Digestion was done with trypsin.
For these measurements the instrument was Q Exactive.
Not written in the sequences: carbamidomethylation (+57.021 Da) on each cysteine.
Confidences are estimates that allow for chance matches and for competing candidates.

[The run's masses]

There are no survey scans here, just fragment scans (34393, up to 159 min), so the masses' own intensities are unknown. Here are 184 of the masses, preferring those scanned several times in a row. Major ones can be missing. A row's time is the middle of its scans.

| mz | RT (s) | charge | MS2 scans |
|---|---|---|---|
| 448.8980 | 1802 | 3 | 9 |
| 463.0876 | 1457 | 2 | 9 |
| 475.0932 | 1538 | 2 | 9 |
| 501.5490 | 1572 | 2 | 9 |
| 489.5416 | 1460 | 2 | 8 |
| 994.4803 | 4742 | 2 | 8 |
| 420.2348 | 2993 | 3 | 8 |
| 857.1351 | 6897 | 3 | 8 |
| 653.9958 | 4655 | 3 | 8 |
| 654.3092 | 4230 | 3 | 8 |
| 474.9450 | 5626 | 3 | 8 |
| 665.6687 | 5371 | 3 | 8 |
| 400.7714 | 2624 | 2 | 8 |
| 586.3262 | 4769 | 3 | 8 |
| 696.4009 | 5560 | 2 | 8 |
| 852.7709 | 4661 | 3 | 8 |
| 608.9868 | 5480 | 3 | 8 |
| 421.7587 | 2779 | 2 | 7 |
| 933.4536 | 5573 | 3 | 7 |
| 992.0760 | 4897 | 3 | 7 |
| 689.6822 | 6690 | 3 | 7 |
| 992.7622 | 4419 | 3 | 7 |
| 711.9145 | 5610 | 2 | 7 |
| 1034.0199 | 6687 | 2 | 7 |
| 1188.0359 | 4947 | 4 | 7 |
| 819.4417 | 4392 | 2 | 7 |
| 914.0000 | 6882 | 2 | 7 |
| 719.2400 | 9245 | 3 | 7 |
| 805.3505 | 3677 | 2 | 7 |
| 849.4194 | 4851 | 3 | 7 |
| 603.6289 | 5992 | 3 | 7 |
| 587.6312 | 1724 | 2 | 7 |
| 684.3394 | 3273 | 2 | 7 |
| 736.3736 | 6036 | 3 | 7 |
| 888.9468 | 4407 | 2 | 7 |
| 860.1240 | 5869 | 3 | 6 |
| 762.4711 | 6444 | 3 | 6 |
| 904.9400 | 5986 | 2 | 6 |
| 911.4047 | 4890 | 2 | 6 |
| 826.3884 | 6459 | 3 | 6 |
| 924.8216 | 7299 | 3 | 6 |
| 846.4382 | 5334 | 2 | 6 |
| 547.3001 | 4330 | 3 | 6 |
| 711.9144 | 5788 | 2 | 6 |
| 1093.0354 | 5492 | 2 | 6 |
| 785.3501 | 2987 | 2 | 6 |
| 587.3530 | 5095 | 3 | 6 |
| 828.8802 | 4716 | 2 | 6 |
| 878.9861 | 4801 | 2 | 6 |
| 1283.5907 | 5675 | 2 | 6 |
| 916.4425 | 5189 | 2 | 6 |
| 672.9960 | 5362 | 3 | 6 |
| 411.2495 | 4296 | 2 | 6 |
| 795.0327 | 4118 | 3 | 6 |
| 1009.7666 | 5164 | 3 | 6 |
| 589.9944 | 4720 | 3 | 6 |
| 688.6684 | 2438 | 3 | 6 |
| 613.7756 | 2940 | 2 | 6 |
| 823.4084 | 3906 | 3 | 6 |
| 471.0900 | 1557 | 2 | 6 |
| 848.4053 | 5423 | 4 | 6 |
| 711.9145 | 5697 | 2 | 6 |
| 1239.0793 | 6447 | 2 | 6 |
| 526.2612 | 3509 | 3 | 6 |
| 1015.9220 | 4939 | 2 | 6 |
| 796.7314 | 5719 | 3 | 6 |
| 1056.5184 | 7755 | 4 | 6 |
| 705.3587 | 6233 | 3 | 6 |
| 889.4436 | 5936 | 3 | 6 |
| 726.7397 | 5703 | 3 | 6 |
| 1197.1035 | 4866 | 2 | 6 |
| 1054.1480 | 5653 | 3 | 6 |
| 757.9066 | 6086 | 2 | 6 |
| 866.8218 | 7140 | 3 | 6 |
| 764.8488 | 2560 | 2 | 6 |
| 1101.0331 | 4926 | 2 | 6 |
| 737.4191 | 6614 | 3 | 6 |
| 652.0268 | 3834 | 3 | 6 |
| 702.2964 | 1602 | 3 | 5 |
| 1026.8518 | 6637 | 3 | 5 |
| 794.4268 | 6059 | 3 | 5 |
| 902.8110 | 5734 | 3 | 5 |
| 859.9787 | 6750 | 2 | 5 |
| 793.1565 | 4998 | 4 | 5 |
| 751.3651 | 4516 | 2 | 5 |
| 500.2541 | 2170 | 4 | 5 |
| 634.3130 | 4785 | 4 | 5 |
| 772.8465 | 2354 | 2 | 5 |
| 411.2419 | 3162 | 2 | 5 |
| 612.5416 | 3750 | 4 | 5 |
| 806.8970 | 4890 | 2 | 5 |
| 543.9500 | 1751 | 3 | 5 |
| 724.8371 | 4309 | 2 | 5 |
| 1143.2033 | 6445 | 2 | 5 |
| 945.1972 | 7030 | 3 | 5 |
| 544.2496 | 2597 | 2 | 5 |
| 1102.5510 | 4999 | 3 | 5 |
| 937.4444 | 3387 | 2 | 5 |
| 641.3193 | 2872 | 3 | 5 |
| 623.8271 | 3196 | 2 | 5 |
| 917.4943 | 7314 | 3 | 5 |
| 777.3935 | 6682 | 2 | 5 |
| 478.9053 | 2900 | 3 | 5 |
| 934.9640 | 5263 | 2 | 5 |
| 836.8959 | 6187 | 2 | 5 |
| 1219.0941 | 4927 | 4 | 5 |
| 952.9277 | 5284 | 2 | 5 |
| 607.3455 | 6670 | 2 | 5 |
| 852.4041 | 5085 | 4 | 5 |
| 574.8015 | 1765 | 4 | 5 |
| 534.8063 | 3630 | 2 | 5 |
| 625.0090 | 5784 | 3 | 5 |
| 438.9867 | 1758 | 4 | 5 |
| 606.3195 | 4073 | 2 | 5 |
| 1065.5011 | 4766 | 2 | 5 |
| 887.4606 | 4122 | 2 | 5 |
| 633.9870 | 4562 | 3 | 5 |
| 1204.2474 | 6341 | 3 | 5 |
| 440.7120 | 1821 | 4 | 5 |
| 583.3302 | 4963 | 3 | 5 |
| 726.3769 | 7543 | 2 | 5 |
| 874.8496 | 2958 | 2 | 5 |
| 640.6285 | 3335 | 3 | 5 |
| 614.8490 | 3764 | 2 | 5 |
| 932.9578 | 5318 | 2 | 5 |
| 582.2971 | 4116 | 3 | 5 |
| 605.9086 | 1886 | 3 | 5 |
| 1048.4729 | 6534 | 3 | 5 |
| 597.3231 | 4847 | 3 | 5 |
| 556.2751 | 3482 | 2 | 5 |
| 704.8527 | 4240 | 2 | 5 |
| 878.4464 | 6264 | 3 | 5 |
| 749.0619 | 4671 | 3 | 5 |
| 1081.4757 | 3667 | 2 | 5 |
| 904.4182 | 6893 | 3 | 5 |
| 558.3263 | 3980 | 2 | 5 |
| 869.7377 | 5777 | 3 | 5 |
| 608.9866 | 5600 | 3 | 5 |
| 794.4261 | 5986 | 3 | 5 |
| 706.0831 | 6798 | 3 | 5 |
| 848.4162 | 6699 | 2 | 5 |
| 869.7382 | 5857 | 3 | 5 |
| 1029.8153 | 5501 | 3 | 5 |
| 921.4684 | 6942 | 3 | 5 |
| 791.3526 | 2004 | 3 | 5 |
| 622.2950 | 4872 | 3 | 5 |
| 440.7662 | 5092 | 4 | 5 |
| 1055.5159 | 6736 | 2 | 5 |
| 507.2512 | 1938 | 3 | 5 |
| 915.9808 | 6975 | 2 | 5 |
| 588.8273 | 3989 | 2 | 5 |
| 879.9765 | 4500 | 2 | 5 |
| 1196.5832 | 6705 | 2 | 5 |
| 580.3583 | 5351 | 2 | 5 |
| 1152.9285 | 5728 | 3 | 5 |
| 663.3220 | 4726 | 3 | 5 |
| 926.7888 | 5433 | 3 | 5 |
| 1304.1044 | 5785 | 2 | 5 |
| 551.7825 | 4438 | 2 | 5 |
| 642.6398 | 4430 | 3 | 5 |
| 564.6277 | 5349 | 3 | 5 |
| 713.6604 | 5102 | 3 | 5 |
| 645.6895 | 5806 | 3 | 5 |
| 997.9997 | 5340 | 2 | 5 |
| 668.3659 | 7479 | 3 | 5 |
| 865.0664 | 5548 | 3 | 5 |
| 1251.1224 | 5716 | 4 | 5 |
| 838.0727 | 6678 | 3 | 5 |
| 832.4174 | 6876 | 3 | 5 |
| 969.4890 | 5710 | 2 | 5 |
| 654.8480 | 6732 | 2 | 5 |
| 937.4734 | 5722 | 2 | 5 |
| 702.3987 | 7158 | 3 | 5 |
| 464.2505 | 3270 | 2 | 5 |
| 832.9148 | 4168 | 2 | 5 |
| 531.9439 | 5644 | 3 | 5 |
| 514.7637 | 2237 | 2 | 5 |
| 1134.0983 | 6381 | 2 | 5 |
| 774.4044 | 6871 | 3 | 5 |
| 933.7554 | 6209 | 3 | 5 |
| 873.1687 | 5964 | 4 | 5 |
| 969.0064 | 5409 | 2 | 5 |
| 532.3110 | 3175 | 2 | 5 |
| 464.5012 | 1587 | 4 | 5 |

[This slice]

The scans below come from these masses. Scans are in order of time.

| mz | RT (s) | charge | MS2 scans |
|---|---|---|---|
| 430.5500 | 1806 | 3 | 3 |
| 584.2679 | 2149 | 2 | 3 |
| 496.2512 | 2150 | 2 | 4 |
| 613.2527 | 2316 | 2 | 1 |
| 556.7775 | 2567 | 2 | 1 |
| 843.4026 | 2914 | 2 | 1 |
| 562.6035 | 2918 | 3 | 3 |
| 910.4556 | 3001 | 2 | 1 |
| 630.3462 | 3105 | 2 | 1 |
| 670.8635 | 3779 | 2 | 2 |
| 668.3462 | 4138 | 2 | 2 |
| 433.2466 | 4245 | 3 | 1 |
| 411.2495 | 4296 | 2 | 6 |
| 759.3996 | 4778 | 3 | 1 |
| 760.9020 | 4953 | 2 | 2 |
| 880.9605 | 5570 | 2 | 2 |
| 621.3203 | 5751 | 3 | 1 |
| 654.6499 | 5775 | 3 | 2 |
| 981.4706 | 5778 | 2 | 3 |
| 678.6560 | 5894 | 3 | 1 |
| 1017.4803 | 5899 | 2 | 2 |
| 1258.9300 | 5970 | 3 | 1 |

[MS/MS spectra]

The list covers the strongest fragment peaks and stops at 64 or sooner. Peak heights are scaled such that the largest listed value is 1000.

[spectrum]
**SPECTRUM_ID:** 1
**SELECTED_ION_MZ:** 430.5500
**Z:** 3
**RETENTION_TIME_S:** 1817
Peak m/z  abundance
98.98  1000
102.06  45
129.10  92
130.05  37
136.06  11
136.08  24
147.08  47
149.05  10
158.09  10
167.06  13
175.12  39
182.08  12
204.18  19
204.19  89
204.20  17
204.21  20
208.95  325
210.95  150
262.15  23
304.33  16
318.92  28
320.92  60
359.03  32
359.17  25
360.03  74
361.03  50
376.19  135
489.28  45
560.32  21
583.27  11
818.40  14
Ranked matches:
* EDVKEEAINSR | 90%
Ions assigned:
m/z 102.06: a1
m/z 158.09: y1-NH3
m/z 175.12: y1
m/z 262.15: y2
m/z 359.17: y3-NH3
m/z 376.19: y3
m/z 489.28: y4
m/z 560.32: y5
m/z 583.27: b5-H2O
m/z 818.40: y7

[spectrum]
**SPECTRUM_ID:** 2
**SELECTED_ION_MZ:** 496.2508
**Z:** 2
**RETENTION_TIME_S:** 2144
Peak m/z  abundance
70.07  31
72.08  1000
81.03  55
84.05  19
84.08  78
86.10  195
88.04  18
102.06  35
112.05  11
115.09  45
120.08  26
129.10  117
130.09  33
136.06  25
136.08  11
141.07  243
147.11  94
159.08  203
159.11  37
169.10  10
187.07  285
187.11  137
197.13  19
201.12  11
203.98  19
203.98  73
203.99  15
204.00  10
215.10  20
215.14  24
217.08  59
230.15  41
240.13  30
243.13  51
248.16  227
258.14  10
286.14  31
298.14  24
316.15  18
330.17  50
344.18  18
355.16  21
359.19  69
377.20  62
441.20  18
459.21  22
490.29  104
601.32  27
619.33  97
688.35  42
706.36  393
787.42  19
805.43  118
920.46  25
Ranked matches:
* ADVSELETK | 99%
Ions assigned:
m/z 72.08: V immonium
m/z 84.05: E-H2O immonium
m/z 84.08: K-NH3 immonium
m/z 86.10: L/I immonium
m/z 88.04: D immonium
m/z 102.06: E immonium
m/z 129.10: y1-H2O
m/z 130.09: y1-NH3
m/z 147.11: y1
m/z 159.08: a2
m/z 159.11: int VS-CO
m/z 169.10: int VS-H2O
m/z 187.07: b2
m/z 187.11: int VS
m/z 215.10: int DV
m/z 215.14: int EL-CO
m/z 217.08: int SE
m/z 230.15: y2-H2O
m/z 243.13: int EL
m/z 248.16: y2
m/z 258.14: a3
m/z 286.14: b3
m/z 298.14: int VSE-H2O
m/z 316.15: int VSE
m/z 330.17: int SEL
m/z 344.18: int LET
m/z 355.16: b4-H2O
m/z 359.19: y3-H2O
m/z 377.20: y3
m/z 459.21: int SELE
m/z 490.29: y4
m/z 601.32: y5-H2O
m/z 619.33: y5
m/z 688.35: y6-H2O
m/z 706.36: y6
m/z 787.42: y7-H2O
m/z 805.43: y7
m/z 920.46: y8

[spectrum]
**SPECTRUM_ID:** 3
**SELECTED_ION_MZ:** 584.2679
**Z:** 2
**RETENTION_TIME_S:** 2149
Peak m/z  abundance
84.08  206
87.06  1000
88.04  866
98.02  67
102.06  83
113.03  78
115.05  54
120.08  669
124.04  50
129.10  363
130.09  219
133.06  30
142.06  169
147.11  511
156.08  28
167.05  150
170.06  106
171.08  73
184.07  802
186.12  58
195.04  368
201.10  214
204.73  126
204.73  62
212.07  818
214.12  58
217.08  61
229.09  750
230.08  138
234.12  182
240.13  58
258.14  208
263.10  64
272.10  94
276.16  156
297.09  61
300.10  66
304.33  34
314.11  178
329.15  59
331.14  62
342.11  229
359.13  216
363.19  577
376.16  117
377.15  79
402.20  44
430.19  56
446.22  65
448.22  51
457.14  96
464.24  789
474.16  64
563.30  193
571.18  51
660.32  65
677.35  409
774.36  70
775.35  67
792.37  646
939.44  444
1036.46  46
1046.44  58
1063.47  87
Ranked matches:
* NNFDNVTSEK | 99%
Ions assigned:
m/z 84.08: K-NH3 immonium
m/z 87.06: a1
m/z 88.04: D immonium
m/z 102.06: E immonium
m/z 120.08: F immonium
m/z 129.10: y1-H2O
m/z 130.09: y1-NH3
m/z 147.11: y1
m/z 186.12: int NV-CO
m/z 201.10: a2
m/z 212.07: b2-NH3
m/z 214.12: int NV
m/z 217.08: int SE
m/z 229.09: b2
m/z 230.08: int DN
m/z 258.14: y2-H2O
m/z 263.10: int FD
m/z 276.16: y2
m/z 329.15: int DNV
m/z 359.13: b3-NH3
m/z 363.19: y3
m/z 376.16: b3
m/z 377.15: int NFD
m/z 402.20: int NVTS
m/z 430.19: int DNVT
m/z 446.22: y4-H2O
m/z 464.24: y4
m/z 474.16: b4-NH3
m/z 563.30: y5
m/z 660.32: y6-NH3
m/z 677.35: y6
m/z 774.36: y7-H2O
m/z 775.35: y7-NH3
m/z 792.37: y7
m/z 939.44: y8
m/z 1036.46: y9-NH3

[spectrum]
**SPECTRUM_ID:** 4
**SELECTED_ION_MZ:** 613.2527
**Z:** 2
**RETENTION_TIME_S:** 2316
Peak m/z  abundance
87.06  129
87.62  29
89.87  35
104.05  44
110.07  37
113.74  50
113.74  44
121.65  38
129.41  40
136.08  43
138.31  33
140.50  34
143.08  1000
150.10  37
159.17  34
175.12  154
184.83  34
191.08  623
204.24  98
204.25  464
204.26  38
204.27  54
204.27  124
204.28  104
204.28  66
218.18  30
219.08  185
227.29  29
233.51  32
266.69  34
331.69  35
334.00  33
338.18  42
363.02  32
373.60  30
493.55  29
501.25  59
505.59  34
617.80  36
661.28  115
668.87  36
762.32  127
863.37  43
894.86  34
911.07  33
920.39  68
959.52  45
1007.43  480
Ranked matches:
* SMSGTTCYYR | 99%
Ions assigned:
m/z 104.05: M immonium
m/z 136.08: Y immonium
m/z 175.12: y1
m/z 191.08: a2
m/z 219.08: b2
m/z 338.18: y2
m/z 501.25: y3
m/z 661.28: y4
m/z 762.32: y5
m/z 863.37: y6
m/z 920.39: y7
m/z 1007.43: y8

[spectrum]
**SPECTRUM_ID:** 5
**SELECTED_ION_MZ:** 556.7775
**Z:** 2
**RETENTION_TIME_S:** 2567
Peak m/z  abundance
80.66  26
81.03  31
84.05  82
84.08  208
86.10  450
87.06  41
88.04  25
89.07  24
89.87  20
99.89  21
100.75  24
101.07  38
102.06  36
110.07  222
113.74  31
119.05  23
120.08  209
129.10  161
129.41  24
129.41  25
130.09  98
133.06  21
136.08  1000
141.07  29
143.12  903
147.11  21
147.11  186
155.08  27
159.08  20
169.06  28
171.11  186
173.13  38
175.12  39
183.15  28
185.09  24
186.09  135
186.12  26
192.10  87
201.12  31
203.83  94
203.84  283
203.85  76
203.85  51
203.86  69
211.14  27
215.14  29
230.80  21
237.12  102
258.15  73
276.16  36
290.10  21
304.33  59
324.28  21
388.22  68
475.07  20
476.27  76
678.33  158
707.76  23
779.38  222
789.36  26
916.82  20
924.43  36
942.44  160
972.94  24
Ranked matches:
* GIYTSDSLEK | 99%
Ions assigned:
m/z 84.05: E-H2O immonium
m/z 84.08: K-NH3 immonium
m/z 86.10: L/I immonium
m/z 88.04: D immonium
m/z 102.06: E immonium
m/z 129.10: y1-H2O
m/z 130.09: y1-NH3
m/z 136.08: Y immonium
m/z 143.12: a2
m/z 147.11: y1
m/z 171.11: b2
m/z 173.13: int SL-CO
m/z 201.12: int SL
m/z 258.15: y2-H2O
m/z 276.16: y2
m/z 290.10: int SDS
m/z 476.27: y4
m/z 678.33: y6
m/z 779.38: y7
m/z 924.43: y8-H2O
m/z 942.44: y8

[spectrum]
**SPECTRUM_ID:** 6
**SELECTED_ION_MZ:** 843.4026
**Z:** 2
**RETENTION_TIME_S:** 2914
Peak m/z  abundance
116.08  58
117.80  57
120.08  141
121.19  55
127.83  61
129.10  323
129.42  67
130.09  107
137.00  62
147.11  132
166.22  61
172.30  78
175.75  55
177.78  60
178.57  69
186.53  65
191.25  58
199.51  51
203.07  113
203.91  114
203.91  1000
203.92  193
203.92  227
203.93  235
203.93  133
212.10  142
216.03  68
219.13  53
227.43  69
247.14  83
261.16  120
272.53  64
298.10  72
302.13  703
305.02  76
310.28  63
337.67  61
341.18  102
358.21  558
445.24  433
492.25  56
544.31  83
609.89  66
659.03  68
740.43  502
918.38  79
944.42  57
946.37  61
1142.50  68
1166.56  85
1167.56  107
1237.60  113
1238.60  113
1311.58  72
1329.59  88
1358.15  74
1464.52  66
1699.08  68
Ranked matches:
* SDVFAECHPVVSPNK | 99%
Ions assigned:
m/z 120.08: F immonium
m/z 129.10: y1-H2O
m/z 130.09: y1-NH3
m/z 147.11: y1
m/z 203.07: b2
m/z 212.10: int PN
m/z 247.14: int VF
m/z 261.16: y2
m/z 298.10: int CH
m/z 302.13: b3
m/z 341.18: y3-NH3
m/z 358.21: y3
m/z 445.24: y4
m/z 544.31: y5
m/z 740.43: y7
m/z 918.38: a8
m/z 946.37: b8
m/z 1142.50: b10
m/z 1166.56: y10
m/z 1167.56: y10 M+1
m/z 1237.60: y11
m/z 1238.60: y11 M+1

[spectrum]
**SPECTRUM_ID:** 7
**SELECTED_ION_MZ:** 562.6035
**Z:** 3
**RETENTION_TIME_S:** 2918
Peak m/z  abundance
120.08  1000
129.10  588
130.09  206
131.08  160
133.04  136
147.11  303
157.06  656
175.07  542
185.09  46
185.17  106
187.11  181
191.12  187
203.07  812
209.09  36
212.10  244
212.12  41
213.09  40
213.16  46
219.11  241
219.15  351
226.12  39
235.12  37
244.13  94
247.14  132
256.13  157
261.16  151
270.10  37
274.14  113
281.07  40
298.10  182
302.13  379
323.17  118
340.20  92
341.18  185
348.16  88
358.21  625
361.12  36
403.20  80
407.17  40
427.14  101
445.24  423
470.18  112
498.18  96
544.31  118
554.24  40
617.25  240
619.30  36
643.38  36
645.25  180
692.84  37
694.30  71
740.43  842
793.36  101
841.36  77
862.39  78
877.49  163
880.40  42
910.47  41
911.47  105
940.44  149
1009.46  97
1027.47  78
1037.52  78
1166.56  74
The same neutral mass as scan 6, in a different charge state and at about the same time. Shared peaks include that scan's b3, y1, y2, y3, y4, y5, y7 and y10.
Ranked matches:
* SDVFAECHPVVSPNK | 99%
Ions assigned:
m/z 120.08: F immonium
m/z 129.10: y1-H2O
m/z 130.09: y1-NH3
m/z 131.08: y2(2+)
m/z 133.04: C(cam) immonium
m/z 147.11: y1
m/z 175.07: a2
m/z 185.09: int SP
m/z 187.11: int VS
m/z 191.12: int FA-CO
m/z 203.07: b2
m/z 212.10: int PN
m/z 219.11: int FA
m/z 219.15: int VF-CO
m/z 235.12: int HP
m/z 244.13: y2-NH3
m/z 247.14: int VF
m/z 261.16: y2
m/z 270.10: int CH-CO
m/z 274.14: a3
m/z 298.10: int CH
m/z 302.13: b3
m/z 340.20: y3-H2O
m/z 341.18: y3-NH3
m/z 348.16: int FAE
m/z 358.21: y3
m/z 361.12: int AEC
m/z 427.14: int ECH
m/z 445.24: y4
m/z 498.18: int AECH
m/z 544.31: y5
m/z 619.30: y11(2+)
m/z 643.38: y6
m/z 692.84: y12(2+)
m/z 740.43: y7
m/z 877.49: y8
m/z 1037.52: y9
m/z 1166.56: y10

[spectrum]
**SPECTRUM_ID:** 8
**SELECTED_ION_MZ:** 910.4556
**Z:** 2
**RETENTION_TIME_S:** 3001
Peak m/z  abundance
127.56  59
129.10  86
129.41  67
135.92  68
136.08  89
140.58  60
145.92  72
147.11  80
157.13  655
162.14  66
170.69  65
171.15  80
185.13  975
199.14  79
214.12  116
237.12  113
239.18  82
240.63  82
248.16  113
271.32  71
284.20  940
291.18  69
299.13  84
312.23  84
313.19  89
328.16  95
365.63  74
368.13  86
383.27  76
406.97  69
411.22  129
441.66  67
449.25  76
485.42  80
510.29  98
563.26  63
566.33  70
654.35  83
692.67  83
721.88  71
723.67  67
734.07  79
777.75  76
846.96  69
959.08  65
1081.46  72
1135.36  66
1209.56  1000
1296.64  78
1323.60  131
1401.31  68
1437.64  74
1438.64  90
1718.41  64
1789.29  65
Ranked matches:
* AIVVNNPSNPCGSVYTK | 99%
Ions assigned:
m/z 129.10: y1-H2O
m/z 136.08: Y immonium
m/z 147.11: y1
m/z 157.13: a2
m/z 171.15: int VV-CO
m/z 185.13: b2
m/z 199.14: int VV
m/z 214.12: int VN
m/z 248.16: y2
m/z 284.20: b3
m/z 299.13: int NPS
m/z 312.23: int IVV
m/z 313.19: int VVN
m/z 328.16: int VNN
m/z 383.27: b4
m/z 411.22: y3
m/z 510.29: y4
m/z 654.35: y6
m/z 1209.56: y11
m/z 1323.60: y12
m/z 1437.64: y13
m/z 1438.64: y13 M+1

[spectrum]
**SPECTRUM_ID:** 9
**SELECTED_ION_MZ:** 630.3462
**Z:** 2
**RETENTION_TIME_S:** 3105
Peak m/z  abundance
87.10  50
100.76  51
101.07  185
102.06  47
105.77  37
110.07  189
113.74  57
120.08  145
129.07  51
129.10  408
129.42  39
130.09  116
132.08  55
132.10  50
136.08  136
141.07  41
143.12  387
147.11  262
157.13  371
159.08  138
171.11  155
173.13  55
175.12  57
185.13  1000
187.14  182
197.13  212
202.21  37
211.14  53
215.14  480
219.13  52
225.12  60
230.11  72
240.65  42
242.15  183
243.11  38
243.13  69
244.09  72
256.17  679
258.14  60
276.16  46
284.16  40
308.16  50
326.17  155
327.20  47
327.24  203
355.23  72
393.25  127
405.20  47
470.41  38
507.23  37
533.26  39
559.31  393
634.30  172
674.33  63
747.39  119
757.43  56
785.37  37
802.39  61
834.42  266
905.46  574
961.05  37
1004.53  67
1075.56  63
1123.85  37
Ranked matches:
* LAAVASLTQEEK | 99%
Ions assigned:
m/z 101.07: Q immonium
m/z 102.06: E immonium
m/z 129.10: y1-H2O
m/z 130.09: y1-NH3
m/z 141.07: int AS-H2O
m/z 143.12: int AV-CO
m/z 147.11: y1
m/z 157.13: a2
m/z 159.08: int AS
m/z 171.11: int AV
m/z 185.13: b2
m/z 187.14: int LT-CO
m/z 197.13: int LT-H2O
m/z 215.14: int LT
m/z 230.11: int TQ
m/z 242.15: int AAV
m/z 256.17: b3
m/z 258.14: y2-H2O
m/z 276.16: y2
m/z 327.24: a4
m/z 355.23: b4
m/z 405.20: y3
m/z 533.26: y4
m/z 634.30: y5
m/z 747.39: y6
m/z 834.42: y7
m/z 905.46: y8
m/z 1004.53: y9
m/z 1075.56: y10

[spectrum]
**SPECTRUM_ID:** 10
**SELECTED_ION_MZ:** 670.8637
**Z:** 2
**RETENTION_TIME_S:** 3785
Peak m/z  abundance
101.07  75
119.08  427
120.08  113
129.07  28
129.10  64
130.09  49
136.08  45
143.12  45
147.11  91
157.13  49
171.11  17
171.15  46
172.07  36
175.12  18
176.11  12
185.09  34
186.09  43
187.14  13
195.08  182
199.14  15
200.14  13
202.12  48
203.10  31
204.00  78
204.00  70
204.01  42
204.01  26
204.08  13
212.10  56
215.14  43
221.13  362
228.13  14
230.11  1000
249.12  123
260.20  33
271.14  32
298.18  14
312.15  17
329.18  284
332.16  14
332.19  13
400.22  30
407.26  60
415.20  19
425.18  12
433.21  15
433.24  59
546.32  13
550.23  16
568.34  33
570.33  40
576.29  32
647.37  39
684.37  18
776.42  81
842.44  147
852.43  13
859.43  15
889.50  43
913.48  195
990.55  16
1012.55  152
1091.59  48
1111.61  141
Ranked matches:
* TQVVAGTNYFIK | 99%
Ions assigned:
m/z 101.07: Q immonium
m/z 120.08: F immonium
m/z 129.07: int AG
m/z 129.10: y1-H2O
m/z 130.09: y1-NH3
m/z 136.08: Y immonium
m/z 143.12: int VA-CO
m/z 147.11: y1
m/z 171.11: int VA
m/z 171.15: int VV-CO
m/z 199.14: int VV
m/z 200.14: int QV-CO
m/z 202.12: a2
m/z 212.10: b2-H2O
m/z 228.13: int QV
m/z 230.11: b2
m/z 260.20: y2
m/z 312.15: b3-NH3
m/z 329.18: b3
m/z 407.26: y3
m/z 425.18: int NYF
m/z 570.33: y4
m/z 684.37: y5
m/z 842.44: y7
m/z 913.48: y8
m/z 1012.55: y9
m/z 1111.61: y10

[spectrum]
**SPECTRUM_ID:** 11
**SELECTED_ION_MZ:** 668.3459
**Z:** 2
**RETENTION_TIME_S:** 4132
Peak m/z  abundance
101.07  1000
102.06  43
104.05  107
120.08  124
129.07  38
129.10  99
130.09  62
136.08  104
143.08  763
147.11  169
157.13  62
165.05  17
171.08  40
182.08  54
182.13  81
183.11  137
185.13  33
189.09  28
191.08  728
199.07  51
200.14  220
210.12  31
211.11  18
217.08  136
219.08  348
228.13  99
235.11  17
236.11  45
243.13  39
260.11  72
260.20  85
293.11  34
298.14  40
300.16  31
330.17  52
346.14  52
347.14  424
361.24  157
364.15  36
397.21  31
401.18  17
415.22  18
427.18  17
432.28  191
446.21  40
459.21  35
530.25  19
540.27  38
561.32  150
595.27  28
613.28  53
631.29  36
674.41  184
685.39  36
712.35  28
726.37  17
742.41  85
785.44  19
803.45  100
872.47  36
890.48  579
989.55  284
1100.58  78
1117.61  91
Ranked matches:
* SMQVSELEATLK | 99%
Ions assigned:
m/z 101.07: Q immonium
m/z 102.06: E immonium
m/z 104.05: M immonium
m/z 129.10: y1-H2O
m/z 130.09: y1-NH3
m/z 147.11: y1
m/z 189.09: int SE-CO
m/z 191.08: a2
m/z 199.07: int SE-H2O
m/z 200.14: int QV-CO
m/z 217.08: int SE
m/z 219.08: b2
m/z 228.13: int QV
m/z 243.13: int EL
m/z 260.11: int MQ
m/z 260.20: y2
m/z 330.17: int SEL
m/z 347.14: b3
m/z 361.24: y3
m/z 415.22: int LEAT
m/z 432.28: y4
m/z 446.21: b4
m/z 459.21: int SELE
m/z 561.32: y5
m/z 674.41: y6
m/z 785.44: y7-H2O
m/z 803.45: y7
m/z 872.47: y8-H2O
m/z 890.48: y8
m/z 989.55: y9
m/z 1100.58: y10-NH3
m/z 1117.61: y10

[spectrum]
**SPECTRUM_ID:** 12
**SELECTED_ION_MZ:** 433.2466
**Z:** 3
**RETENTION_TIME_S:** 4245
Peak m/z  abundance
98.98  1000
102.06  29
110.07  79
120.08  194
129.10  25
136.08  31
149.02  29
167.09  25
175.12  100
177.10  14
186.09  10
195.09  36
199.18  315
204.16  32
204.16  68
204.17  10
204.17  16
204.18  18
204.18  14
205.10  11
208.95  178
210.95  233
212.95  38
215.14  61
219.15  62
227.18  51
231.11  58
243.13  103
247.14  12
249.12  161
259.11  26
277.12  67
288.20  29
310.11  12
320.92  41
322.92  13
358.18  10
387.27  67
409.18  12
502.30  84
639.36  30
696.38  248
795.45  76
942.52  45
Ranked matches:
* LLEFVGHDVLR | 99%
Ions assigned:
m/z 102.06: E immonium
m/z 110.07: H immonium
m/z 120.08: F immonium
m/z 175.12: y1
m/z 199.18: a2
m/z 227.18: b2
m/z 288.20: y2
m/z 310.11: int GHD
m/z 387.27: y3
m/z 409.18: int VGHD
m/z 502.30: y4
m/z 639.36: y5
m/z 696.38: y6
m/z 795.45: y7
m/z 942.52: y8

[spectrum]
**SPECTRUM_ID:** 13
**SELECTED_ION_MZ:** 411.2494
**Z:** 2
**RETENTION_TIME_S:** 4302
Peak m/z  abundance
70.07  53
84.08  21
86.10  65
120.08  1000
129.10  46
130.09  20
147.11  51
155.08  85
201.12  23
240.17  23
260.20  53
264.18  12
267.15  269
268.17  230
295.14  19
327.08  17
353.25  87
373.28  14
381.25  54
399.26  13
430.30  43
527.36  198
Ranked matches:
* FFPGLIK | 99%
Ions assigned:
m/z 70.07: P immonium
m/z 84.08: K-NH3 immonium
m/z 86.10: L/I immonium
m/z 120.08: F immonium
m/z 129.10: y1-H2O
m/z 130.09: y1-NH3
m/z 147.11: y1
m/z 155.08: int PG
m/z 260.20: y2
m/z 264.18: y5(2+)
m/z 267.15: a2
m/z 268.17: int PGL
m/z 295.14: b2
m/z 373.28: y3
m/z 381.25: int PGLI
m/z 430.30: y4
m/z 527.36: y5

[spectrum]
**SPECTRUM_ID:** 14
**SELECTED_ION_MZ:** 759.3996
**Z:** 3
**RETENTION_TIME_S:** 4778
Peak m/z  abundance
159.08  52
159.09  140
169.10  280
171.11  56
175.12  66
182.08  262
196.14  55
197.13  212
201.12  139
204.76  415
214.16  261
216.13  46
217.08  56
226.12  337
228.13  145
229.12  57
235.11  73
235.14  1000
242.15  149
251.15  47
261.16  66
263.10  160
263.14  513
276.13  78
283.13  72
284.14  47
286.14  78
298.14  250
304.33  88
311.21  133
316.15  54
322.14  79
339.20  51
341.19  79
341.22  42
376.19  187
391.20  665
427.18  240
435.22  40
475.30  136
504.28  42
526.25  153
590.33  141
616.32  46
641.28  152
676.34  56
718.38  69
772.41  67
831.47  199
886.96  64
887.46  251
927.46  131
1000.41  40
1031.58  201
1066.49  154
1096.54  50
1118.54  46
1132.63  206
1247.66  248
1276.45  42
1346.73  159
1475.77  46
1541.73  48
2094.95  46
Ranked matches:
* YVQLPAEEVDTSLLQDATRK | 99%
Ions assigned:
m/z 235.14: a2
m/z 263.14: b2
m/z 298.14: int PAE
m/z 316.15: int VDT
m/z 339.20: int QLP
m/z 341.22: int VQL
m/z 391.20: b3
m/z 427.18: int PAEE
m/z 475.30: y4
m/z 504.28: b4
m/z 526.25: int PAEEV
m/z 590.33: y5
m/z 641.28: int PAEEVD
m/z 718.38: y6
m/z 831.47: y7
m/z 886.96: y16(2+)
m/z 1031.58: y9
m/z 1132.63: y10
m/z 1247.66: y11
m/z 1346.73: y12
m/z 1475.77: y13

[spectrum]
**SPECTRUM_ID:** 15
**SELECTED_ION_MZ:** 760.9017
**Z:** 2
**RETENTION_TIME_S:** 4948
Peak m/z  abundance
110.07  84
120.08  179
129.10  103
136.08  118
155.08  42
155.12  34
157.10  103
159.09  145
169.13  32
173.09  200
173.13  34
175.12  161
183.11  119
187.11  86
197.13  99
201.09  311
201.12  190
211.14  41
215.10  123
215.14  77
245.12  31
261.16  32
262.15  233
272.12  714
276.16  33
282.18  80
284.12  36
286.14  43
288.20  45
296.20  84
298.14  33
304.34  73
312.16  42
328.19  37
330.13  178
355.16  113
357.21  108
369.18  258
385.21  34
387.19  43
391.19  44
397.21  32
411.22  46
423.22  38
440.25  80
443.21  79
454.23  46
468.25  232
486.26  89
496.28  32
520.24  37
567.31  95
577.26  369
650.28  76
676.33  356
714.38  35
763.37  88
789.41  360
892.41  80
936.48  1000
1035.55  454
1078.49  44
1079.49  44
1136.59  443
Ranked matches:
* VGDLTVFIVGEESR | 99%
Ions assigned:
m/z 120.08: F immonium
m/z 129.10: a2
m/z 157.10: b2
m/z 173.13: int TV-CO
m/z 175.12: y1
m/z 183.11: int TV-H2O
m/z 197.13: int LT-H2O
m/z 201.12: int TV
m/z 215.14: int LT
m/z 245.12: y2-NH3
m/z 261.16: int FI
m/z 262.15: y2
m/z 272.12: b3
m/z 286.14: int GDL
m/z 357.21: a4
m/z 385.21: b4
m/z 387.19: int GDLT
m/z 391.19: y3
m/z 468.25: b5-H2O
m/z 486.26: b5
m/z 520.24: y4
m/z 567.31: b6-H2O
m/z 577.26: y5
m/z 676.33: y6
m/z 714.38: b7-H2O
m/z 789.41: y7
m/z 936.48: y8
m/z 1035.55: y9
m/z 1136.59: y10

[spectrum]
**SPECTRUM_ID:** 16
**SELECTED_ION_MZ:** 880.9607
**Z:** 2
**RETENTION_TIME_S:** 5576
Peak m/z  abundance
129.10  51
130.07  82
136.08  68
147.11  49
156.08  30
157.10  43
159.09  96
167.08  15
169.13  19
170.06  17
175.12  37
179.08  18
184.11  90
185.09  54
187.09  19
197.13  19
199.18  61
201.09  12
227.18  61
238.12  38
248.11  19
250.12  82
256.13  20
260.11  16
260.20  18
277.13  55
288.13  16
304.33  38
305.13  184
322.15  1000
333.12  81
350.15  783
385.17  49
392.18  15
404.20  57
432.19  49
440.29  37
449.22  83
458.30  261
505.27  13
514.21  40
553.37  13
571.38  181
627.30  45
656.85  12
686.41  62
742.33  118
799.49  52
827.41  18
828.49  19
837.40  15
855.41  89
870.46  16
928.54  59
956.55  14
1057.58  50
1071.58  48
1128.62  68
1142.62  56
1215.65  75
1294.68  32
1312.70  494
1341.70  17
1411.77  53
Ranked matches:
* WYVPSAEELDLPTLK | 99%
Ions assigned:
m/z 129.10: y1-H2O
m/z 136.08: Y immonium
m/z 147.11: y1
m/z 157.10: int PS-CO
m/z 159.09: W immonium
m/z 167.08: int PS-H2O
m/z 169.13: int VP-CO
m/z 185.09: int PS
m/z 197.13: int VP
m/z 201.09: int AE
m/z 238.12: int PSA-H2O
m/z 256.13: int PSA
m/z 260.20: y2
m/z 322.15: a2
m/z 350.15: b2
m/z 385.17: int PSAE
m/z 440.29: y4-H2O
m/z 449.22: b3
m/z 458.30: y4
m/z 514.21: int PSAEE
m/z 553.37: y5-H2O
m/z 571.38: y5
m/z 627.30: int PSAEEL
m/z 656.85: y12(2+)
m/z 686.41: y6
m/z 799.49: y7
m/z 928.54: y8
m/z 1057.58: y9
m/z 1128.62: y10
m/z 1215.65: y11
m/z 1294.68: y12-H2O
m/z 1312.70: y12
m/z 1411.77: y13

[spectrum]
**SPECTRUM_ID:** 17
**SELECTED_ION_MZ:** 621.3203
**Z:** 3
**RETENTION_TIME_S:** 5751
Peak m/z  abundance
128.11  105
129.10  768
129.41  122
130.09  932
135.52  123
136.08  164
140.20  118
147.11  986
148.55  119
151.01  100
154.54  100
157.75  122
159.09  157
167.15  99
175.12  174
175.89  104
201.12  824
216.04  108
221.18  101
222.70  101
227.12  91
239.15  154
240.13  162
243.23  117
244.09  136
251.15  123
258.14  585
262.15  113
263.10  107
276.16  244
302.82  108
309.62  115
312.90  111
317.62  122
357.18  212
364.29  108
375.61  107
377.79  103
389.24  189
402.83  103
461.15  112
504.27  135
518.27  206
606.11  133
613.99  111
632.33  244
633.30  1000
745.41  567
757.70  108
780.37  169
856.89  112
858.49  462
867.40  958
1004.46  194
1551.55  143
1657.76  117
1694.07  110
Ranked matches:
* VRFDDFSHLLQDLEK | 99%
Ions assigned:
m/z 129.10: y1-H2O
m/z 130.09: y1-NH3
m/z 147.11: y1
m/z 239.15: b2-NH3
m/z 244.09: int QD
m/z 251.15: int HL
m/z 258.14: y2-H2O
m/z 263.10: int FD
m/z 276.16: y2
m/z 357.18: int LQD
m/z 389.24: y3
m/z 504.27: y4
m/z 518.27: b4
m/z 632.33: y5
m/z 633.30: b5
m/z 745.41: y6
m/z 780.37: b6
m/z 858.49: y7
m/z 867.40: b7
m/z 1004.46: b8

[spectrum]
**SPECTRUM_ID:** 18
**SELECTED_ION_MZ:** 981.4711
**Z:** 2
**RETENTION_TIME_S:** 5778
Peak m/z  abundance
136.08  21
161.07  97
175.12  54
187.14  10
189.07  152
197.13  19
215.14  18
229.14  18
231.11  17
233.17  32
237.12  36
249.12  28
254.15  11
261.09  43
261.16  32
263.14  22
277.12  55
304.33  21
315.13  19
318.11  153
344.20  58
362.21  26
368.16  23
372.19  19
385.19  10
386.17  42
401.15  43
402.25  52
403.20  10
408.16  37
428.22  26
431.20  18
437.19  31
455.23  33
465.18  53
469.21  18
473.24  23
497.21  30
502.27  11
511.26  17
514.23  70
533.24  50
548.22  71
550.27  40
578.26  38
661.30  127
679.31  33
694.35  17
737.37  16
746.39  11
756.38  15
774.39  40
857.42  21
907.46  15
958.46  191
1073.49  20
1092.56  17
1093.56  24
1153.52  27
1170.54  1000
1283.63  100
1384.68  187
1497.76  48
Ranked matches:
* GMEFLTIPDTYYENLR | 99%
Ions assigned:
m/z 136.08: Y immonium
m/z 161.07: a2
m/z 175.12: y1
m/z 187.14: int LT-CO
m/z 189.07: b2
m/z 197.13: int LT-H2O
m/z 215.14: int LT
m/z 233.17: int FL-CO
m/z 249.12: int EF-CO
m/z 261.09: int ME
m/z 261.16: int FL
m/z 277.12: int EF
m/z 318.11: b3
m/z 344.20: int FLT-H2O
m/z 362.21: int FLT
m/z 402.25: y3
m/z 408.16: int MEF
m/z 437.19: a4
m/z 465.18: b4
m/z 550.27: a5
m/z 578.26: b5
m/z 661.30: b6-H2O
m/z 679.31: b6
m/z 694.35: y5
m/z 774.39: b7-H2O
m/z 857.42: y6
m/z 958.46: y7
m/z 1073.49: y8
m/z 1153.52: y9-NH3
m/z 1170.54: y9
m/z 1283.63: y10
m/z 1384.68: y11
m/z 1497.76: y12

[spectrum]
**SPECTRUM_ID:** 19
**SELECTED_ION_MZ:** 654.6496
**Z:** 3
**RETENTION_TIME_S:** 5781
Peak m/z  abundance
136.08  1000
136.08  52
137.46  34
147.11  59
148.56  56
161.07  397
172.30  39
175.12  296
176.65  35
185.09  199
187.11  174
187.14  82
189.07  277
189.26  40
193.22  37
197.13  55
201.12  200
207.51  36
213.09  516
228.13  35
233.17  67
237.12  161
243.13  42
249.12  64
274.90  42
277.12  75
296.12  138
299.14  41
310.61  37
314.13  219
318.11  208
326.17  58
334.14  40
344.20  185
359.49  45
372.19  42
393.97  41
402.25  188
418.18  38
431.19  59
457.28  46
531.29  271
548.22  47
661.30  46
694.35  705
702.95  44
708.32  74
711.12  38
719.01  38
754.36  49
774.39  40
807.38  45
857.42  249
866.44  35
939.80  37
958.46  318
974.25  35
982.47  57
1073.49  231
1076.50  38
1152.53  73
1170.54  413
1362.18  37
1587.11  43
Same neutral mass as scan 18, in a different charge state and at about the same time. The peaks in common include scan 18's b3, y1, y3, y5, y6, y7, y8 and y9.
Ranked matches:
* GMEFLTIPDTYYENLR | 98%
Ions assigned:
m/z 136.08: Y immonium
m/z 161.07: a2
m/z 175.12: y1
m/z 185.09: int PD-CO
m/z 189.07: b2
m/z 213.09: int PD
m/z 228.13: int NL
m/z 249.12: int EF-CO
m/z 277.12: int EF
m/z 296.12: int PDT-H2O
m/z 314.13: int PDT
m/z 318.11: b3
m/z 326.17: int IPD
m/z 402.25: y3
m/z 531.29: y4
m/z 661.30: b6-H2O
m/z 694.35: y5
m/z 774.39: b7-H2O
m/z 857.42: y6
m/z 958.46: y7
m/z 1073.49: y8
m/z 1152.53: y9-H2O
m/z 1170.54: y9

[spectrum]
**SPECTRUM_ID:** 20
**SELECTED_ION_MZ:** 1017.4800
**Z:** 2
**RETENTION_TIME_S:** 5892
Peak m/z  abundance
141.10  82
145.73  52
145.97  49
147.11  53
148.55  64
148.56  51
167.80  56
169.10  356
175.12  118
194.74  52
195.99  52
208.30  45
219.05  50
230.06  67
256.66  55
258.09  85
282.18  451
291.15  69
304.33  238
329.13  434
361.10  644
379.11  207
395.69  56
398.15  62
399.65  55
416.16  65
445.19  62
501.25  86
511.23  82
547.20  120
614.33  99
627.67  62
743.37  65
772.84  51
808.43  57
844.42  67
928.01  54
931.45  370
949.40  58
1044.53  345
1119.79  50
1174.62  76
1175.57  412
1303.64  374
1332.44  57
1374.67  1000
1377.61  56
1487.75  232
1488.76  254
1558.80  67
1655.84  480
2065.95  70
Ranked matches:
* MSCPAIAQMLSTELYYR | 99%
Ions assigned:
m/z 141.10: int PA-CO
m/z 169.10: int PA
m/z 175.12: y1
m/z 258.09: int CP
m/z 282.18: int PAI
m/z 329.13: int CPA
m/z 361.10: b3-H2O
m/z 379.11: b3
m/z 416.16: int SCPA
m/z 501.25: y3
m/z 547.20: b5
m/z 614.33: y4
m/z 743.37: y5
m/z 844.42: y6
m/z 931.45: y7
m/z 1044.53: y8
m/z 1175.57: y9
m/z 1303.64: y10
m/z 1374.67: y11
m/z 1487.75: y12
m/z 1488.76: y12 M+1
m/z 1558.80: y13
m/z 1655.84: y14

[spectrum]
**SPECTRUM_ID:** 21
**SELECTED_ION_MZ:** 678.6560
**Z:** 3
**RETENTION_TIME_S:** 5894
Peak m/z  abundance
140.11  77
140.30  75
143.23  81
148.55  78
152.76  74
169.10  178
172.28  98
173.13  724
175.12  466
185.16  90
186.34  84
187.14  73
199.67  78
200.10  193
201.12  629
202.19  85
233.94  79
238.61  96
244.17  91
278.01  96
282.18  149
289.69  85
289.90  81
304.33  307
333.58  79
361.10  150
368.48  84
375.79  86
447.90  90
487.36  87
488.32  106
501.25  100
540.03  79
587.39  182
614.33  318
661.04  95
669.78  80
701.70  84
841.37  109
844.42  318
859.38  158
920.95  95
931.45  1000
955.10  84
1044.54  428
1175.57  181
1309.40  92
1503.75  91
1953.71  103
The same neutral mass as scan 20, at another charge and at about the same time. Recurring here: that scan's y1, y3, y4, y6, y7, y8 and y9.
Ranked matches:
* MSCPAIAQMLSTELYYR | 90%
Ions assigned:
m/z 175.12: y1
m/z 282.18: int PAI
m/z 361.10: b3-H2O
m/z 501.25: y3
m/z 614.33: y4
m/z 841.37: b8-H2O
m/z 844.42: y6
m/z 859.38: b8
m/z 931.45: y7
m/z 1044.54: y8
m/z 1175.57: y9

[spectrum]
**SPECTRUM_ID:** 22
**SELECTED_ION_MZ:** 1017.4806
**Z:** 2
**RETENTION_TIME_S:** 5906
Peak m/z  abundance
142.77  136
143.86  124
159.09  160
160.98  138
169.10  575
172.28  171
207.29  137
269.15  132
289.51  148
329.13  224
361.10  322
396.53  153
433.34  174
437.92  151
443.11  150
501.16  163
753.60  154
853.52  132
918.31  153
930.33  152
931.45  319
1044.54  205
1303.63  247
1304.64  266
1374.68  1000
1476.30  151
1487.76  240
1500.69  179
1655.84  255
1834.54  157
Same precursor as scan 20 and at about the same time. Recurring here: scan 20's y7, y8, y10, y11, y12 and y14.
Ranked matches:
* MSCPAIAQMLSTELYYR | 90%
Ions assigned:
m/z 329.13: int CPA
m/z 361.10: b3-H2O
m/z 931.45: y7
m/z 1044.54: y8
m/z 1303.63: y10
m/z 1304.64: y10 M+1
m/z 1374.68: y11
m/z 1487.76: y12
m/z 1655.84: y14

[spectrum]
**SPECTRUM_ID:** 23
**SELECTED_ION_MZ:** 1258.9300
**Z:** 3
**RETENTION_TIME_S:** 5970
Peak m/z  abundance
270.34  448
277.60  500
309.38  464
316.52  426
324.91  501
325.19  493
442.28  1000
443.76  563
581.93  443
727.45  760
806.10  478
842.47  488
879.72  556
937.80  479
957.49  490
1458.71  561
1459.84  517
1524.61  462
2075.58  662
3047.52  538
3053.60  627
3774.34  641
Ranked matches:
* TLQSLIEDGILVPHAISCTCATCCDDDTLAGPIR with an M+2 precursor | 60%
Ions assigned:
m/z 325.19: b3-H2O
m/z 442.28: y4
m/z 727.45: y7
m/z 842.47: y8
m/z 957.49: b9

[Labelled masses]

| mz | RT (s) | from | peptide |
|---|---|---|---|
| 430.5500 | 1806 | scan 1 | EDVKEEAINSR |
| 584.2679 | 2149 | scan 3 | NNFDNVTSEK |
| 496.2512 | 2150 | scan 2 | ADVSELETK |
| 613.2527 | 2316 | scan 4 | SMSGTTCYYR |
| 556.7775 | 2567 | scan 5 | GIYTSDSLEK |
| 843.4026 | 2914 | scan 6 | SDVFAECHPVVSPNK |
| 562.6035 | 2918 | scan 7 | SDVFAECHPVVSPNK |
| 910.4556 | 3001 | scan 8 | AIVVNNPSNPCGSVYTK |
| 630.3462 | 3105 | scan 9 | LAAVASLTQEEK |
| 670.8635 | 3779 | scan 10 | TQVVAGTNYFIK |
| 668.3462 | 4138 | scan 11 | SMQVSELEATLK |
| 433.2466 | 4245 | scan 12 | LLEFVGHDVLR |
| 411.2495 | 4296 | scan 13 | FFPGLIK |
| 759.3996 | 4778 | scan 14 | YVQLPAEEVDTSLLQDATRK |
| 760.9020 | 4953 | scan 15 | VGDLTVFIVGEESR |
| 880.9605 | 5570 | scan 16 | WYVPSAEELDLPTLK |
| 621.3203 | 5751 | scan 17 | VRFDDFSHLLQDLEK |
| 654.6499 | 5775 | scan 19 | GMEFLTIPDTYYENLR |
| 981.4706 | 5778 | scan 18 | GMEFLTIPDTYYENLR |
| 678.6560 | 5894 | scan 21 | MSCPAIAQMLSTELYYR |
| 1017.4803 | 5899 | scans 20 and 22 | MSCPAIAQMLSTELYYR |
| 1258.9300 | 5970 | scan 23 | TLQSLIEDGILVPHAISCTCATCCDDDTLAGPIR with an M+2 precursor (uncertain) |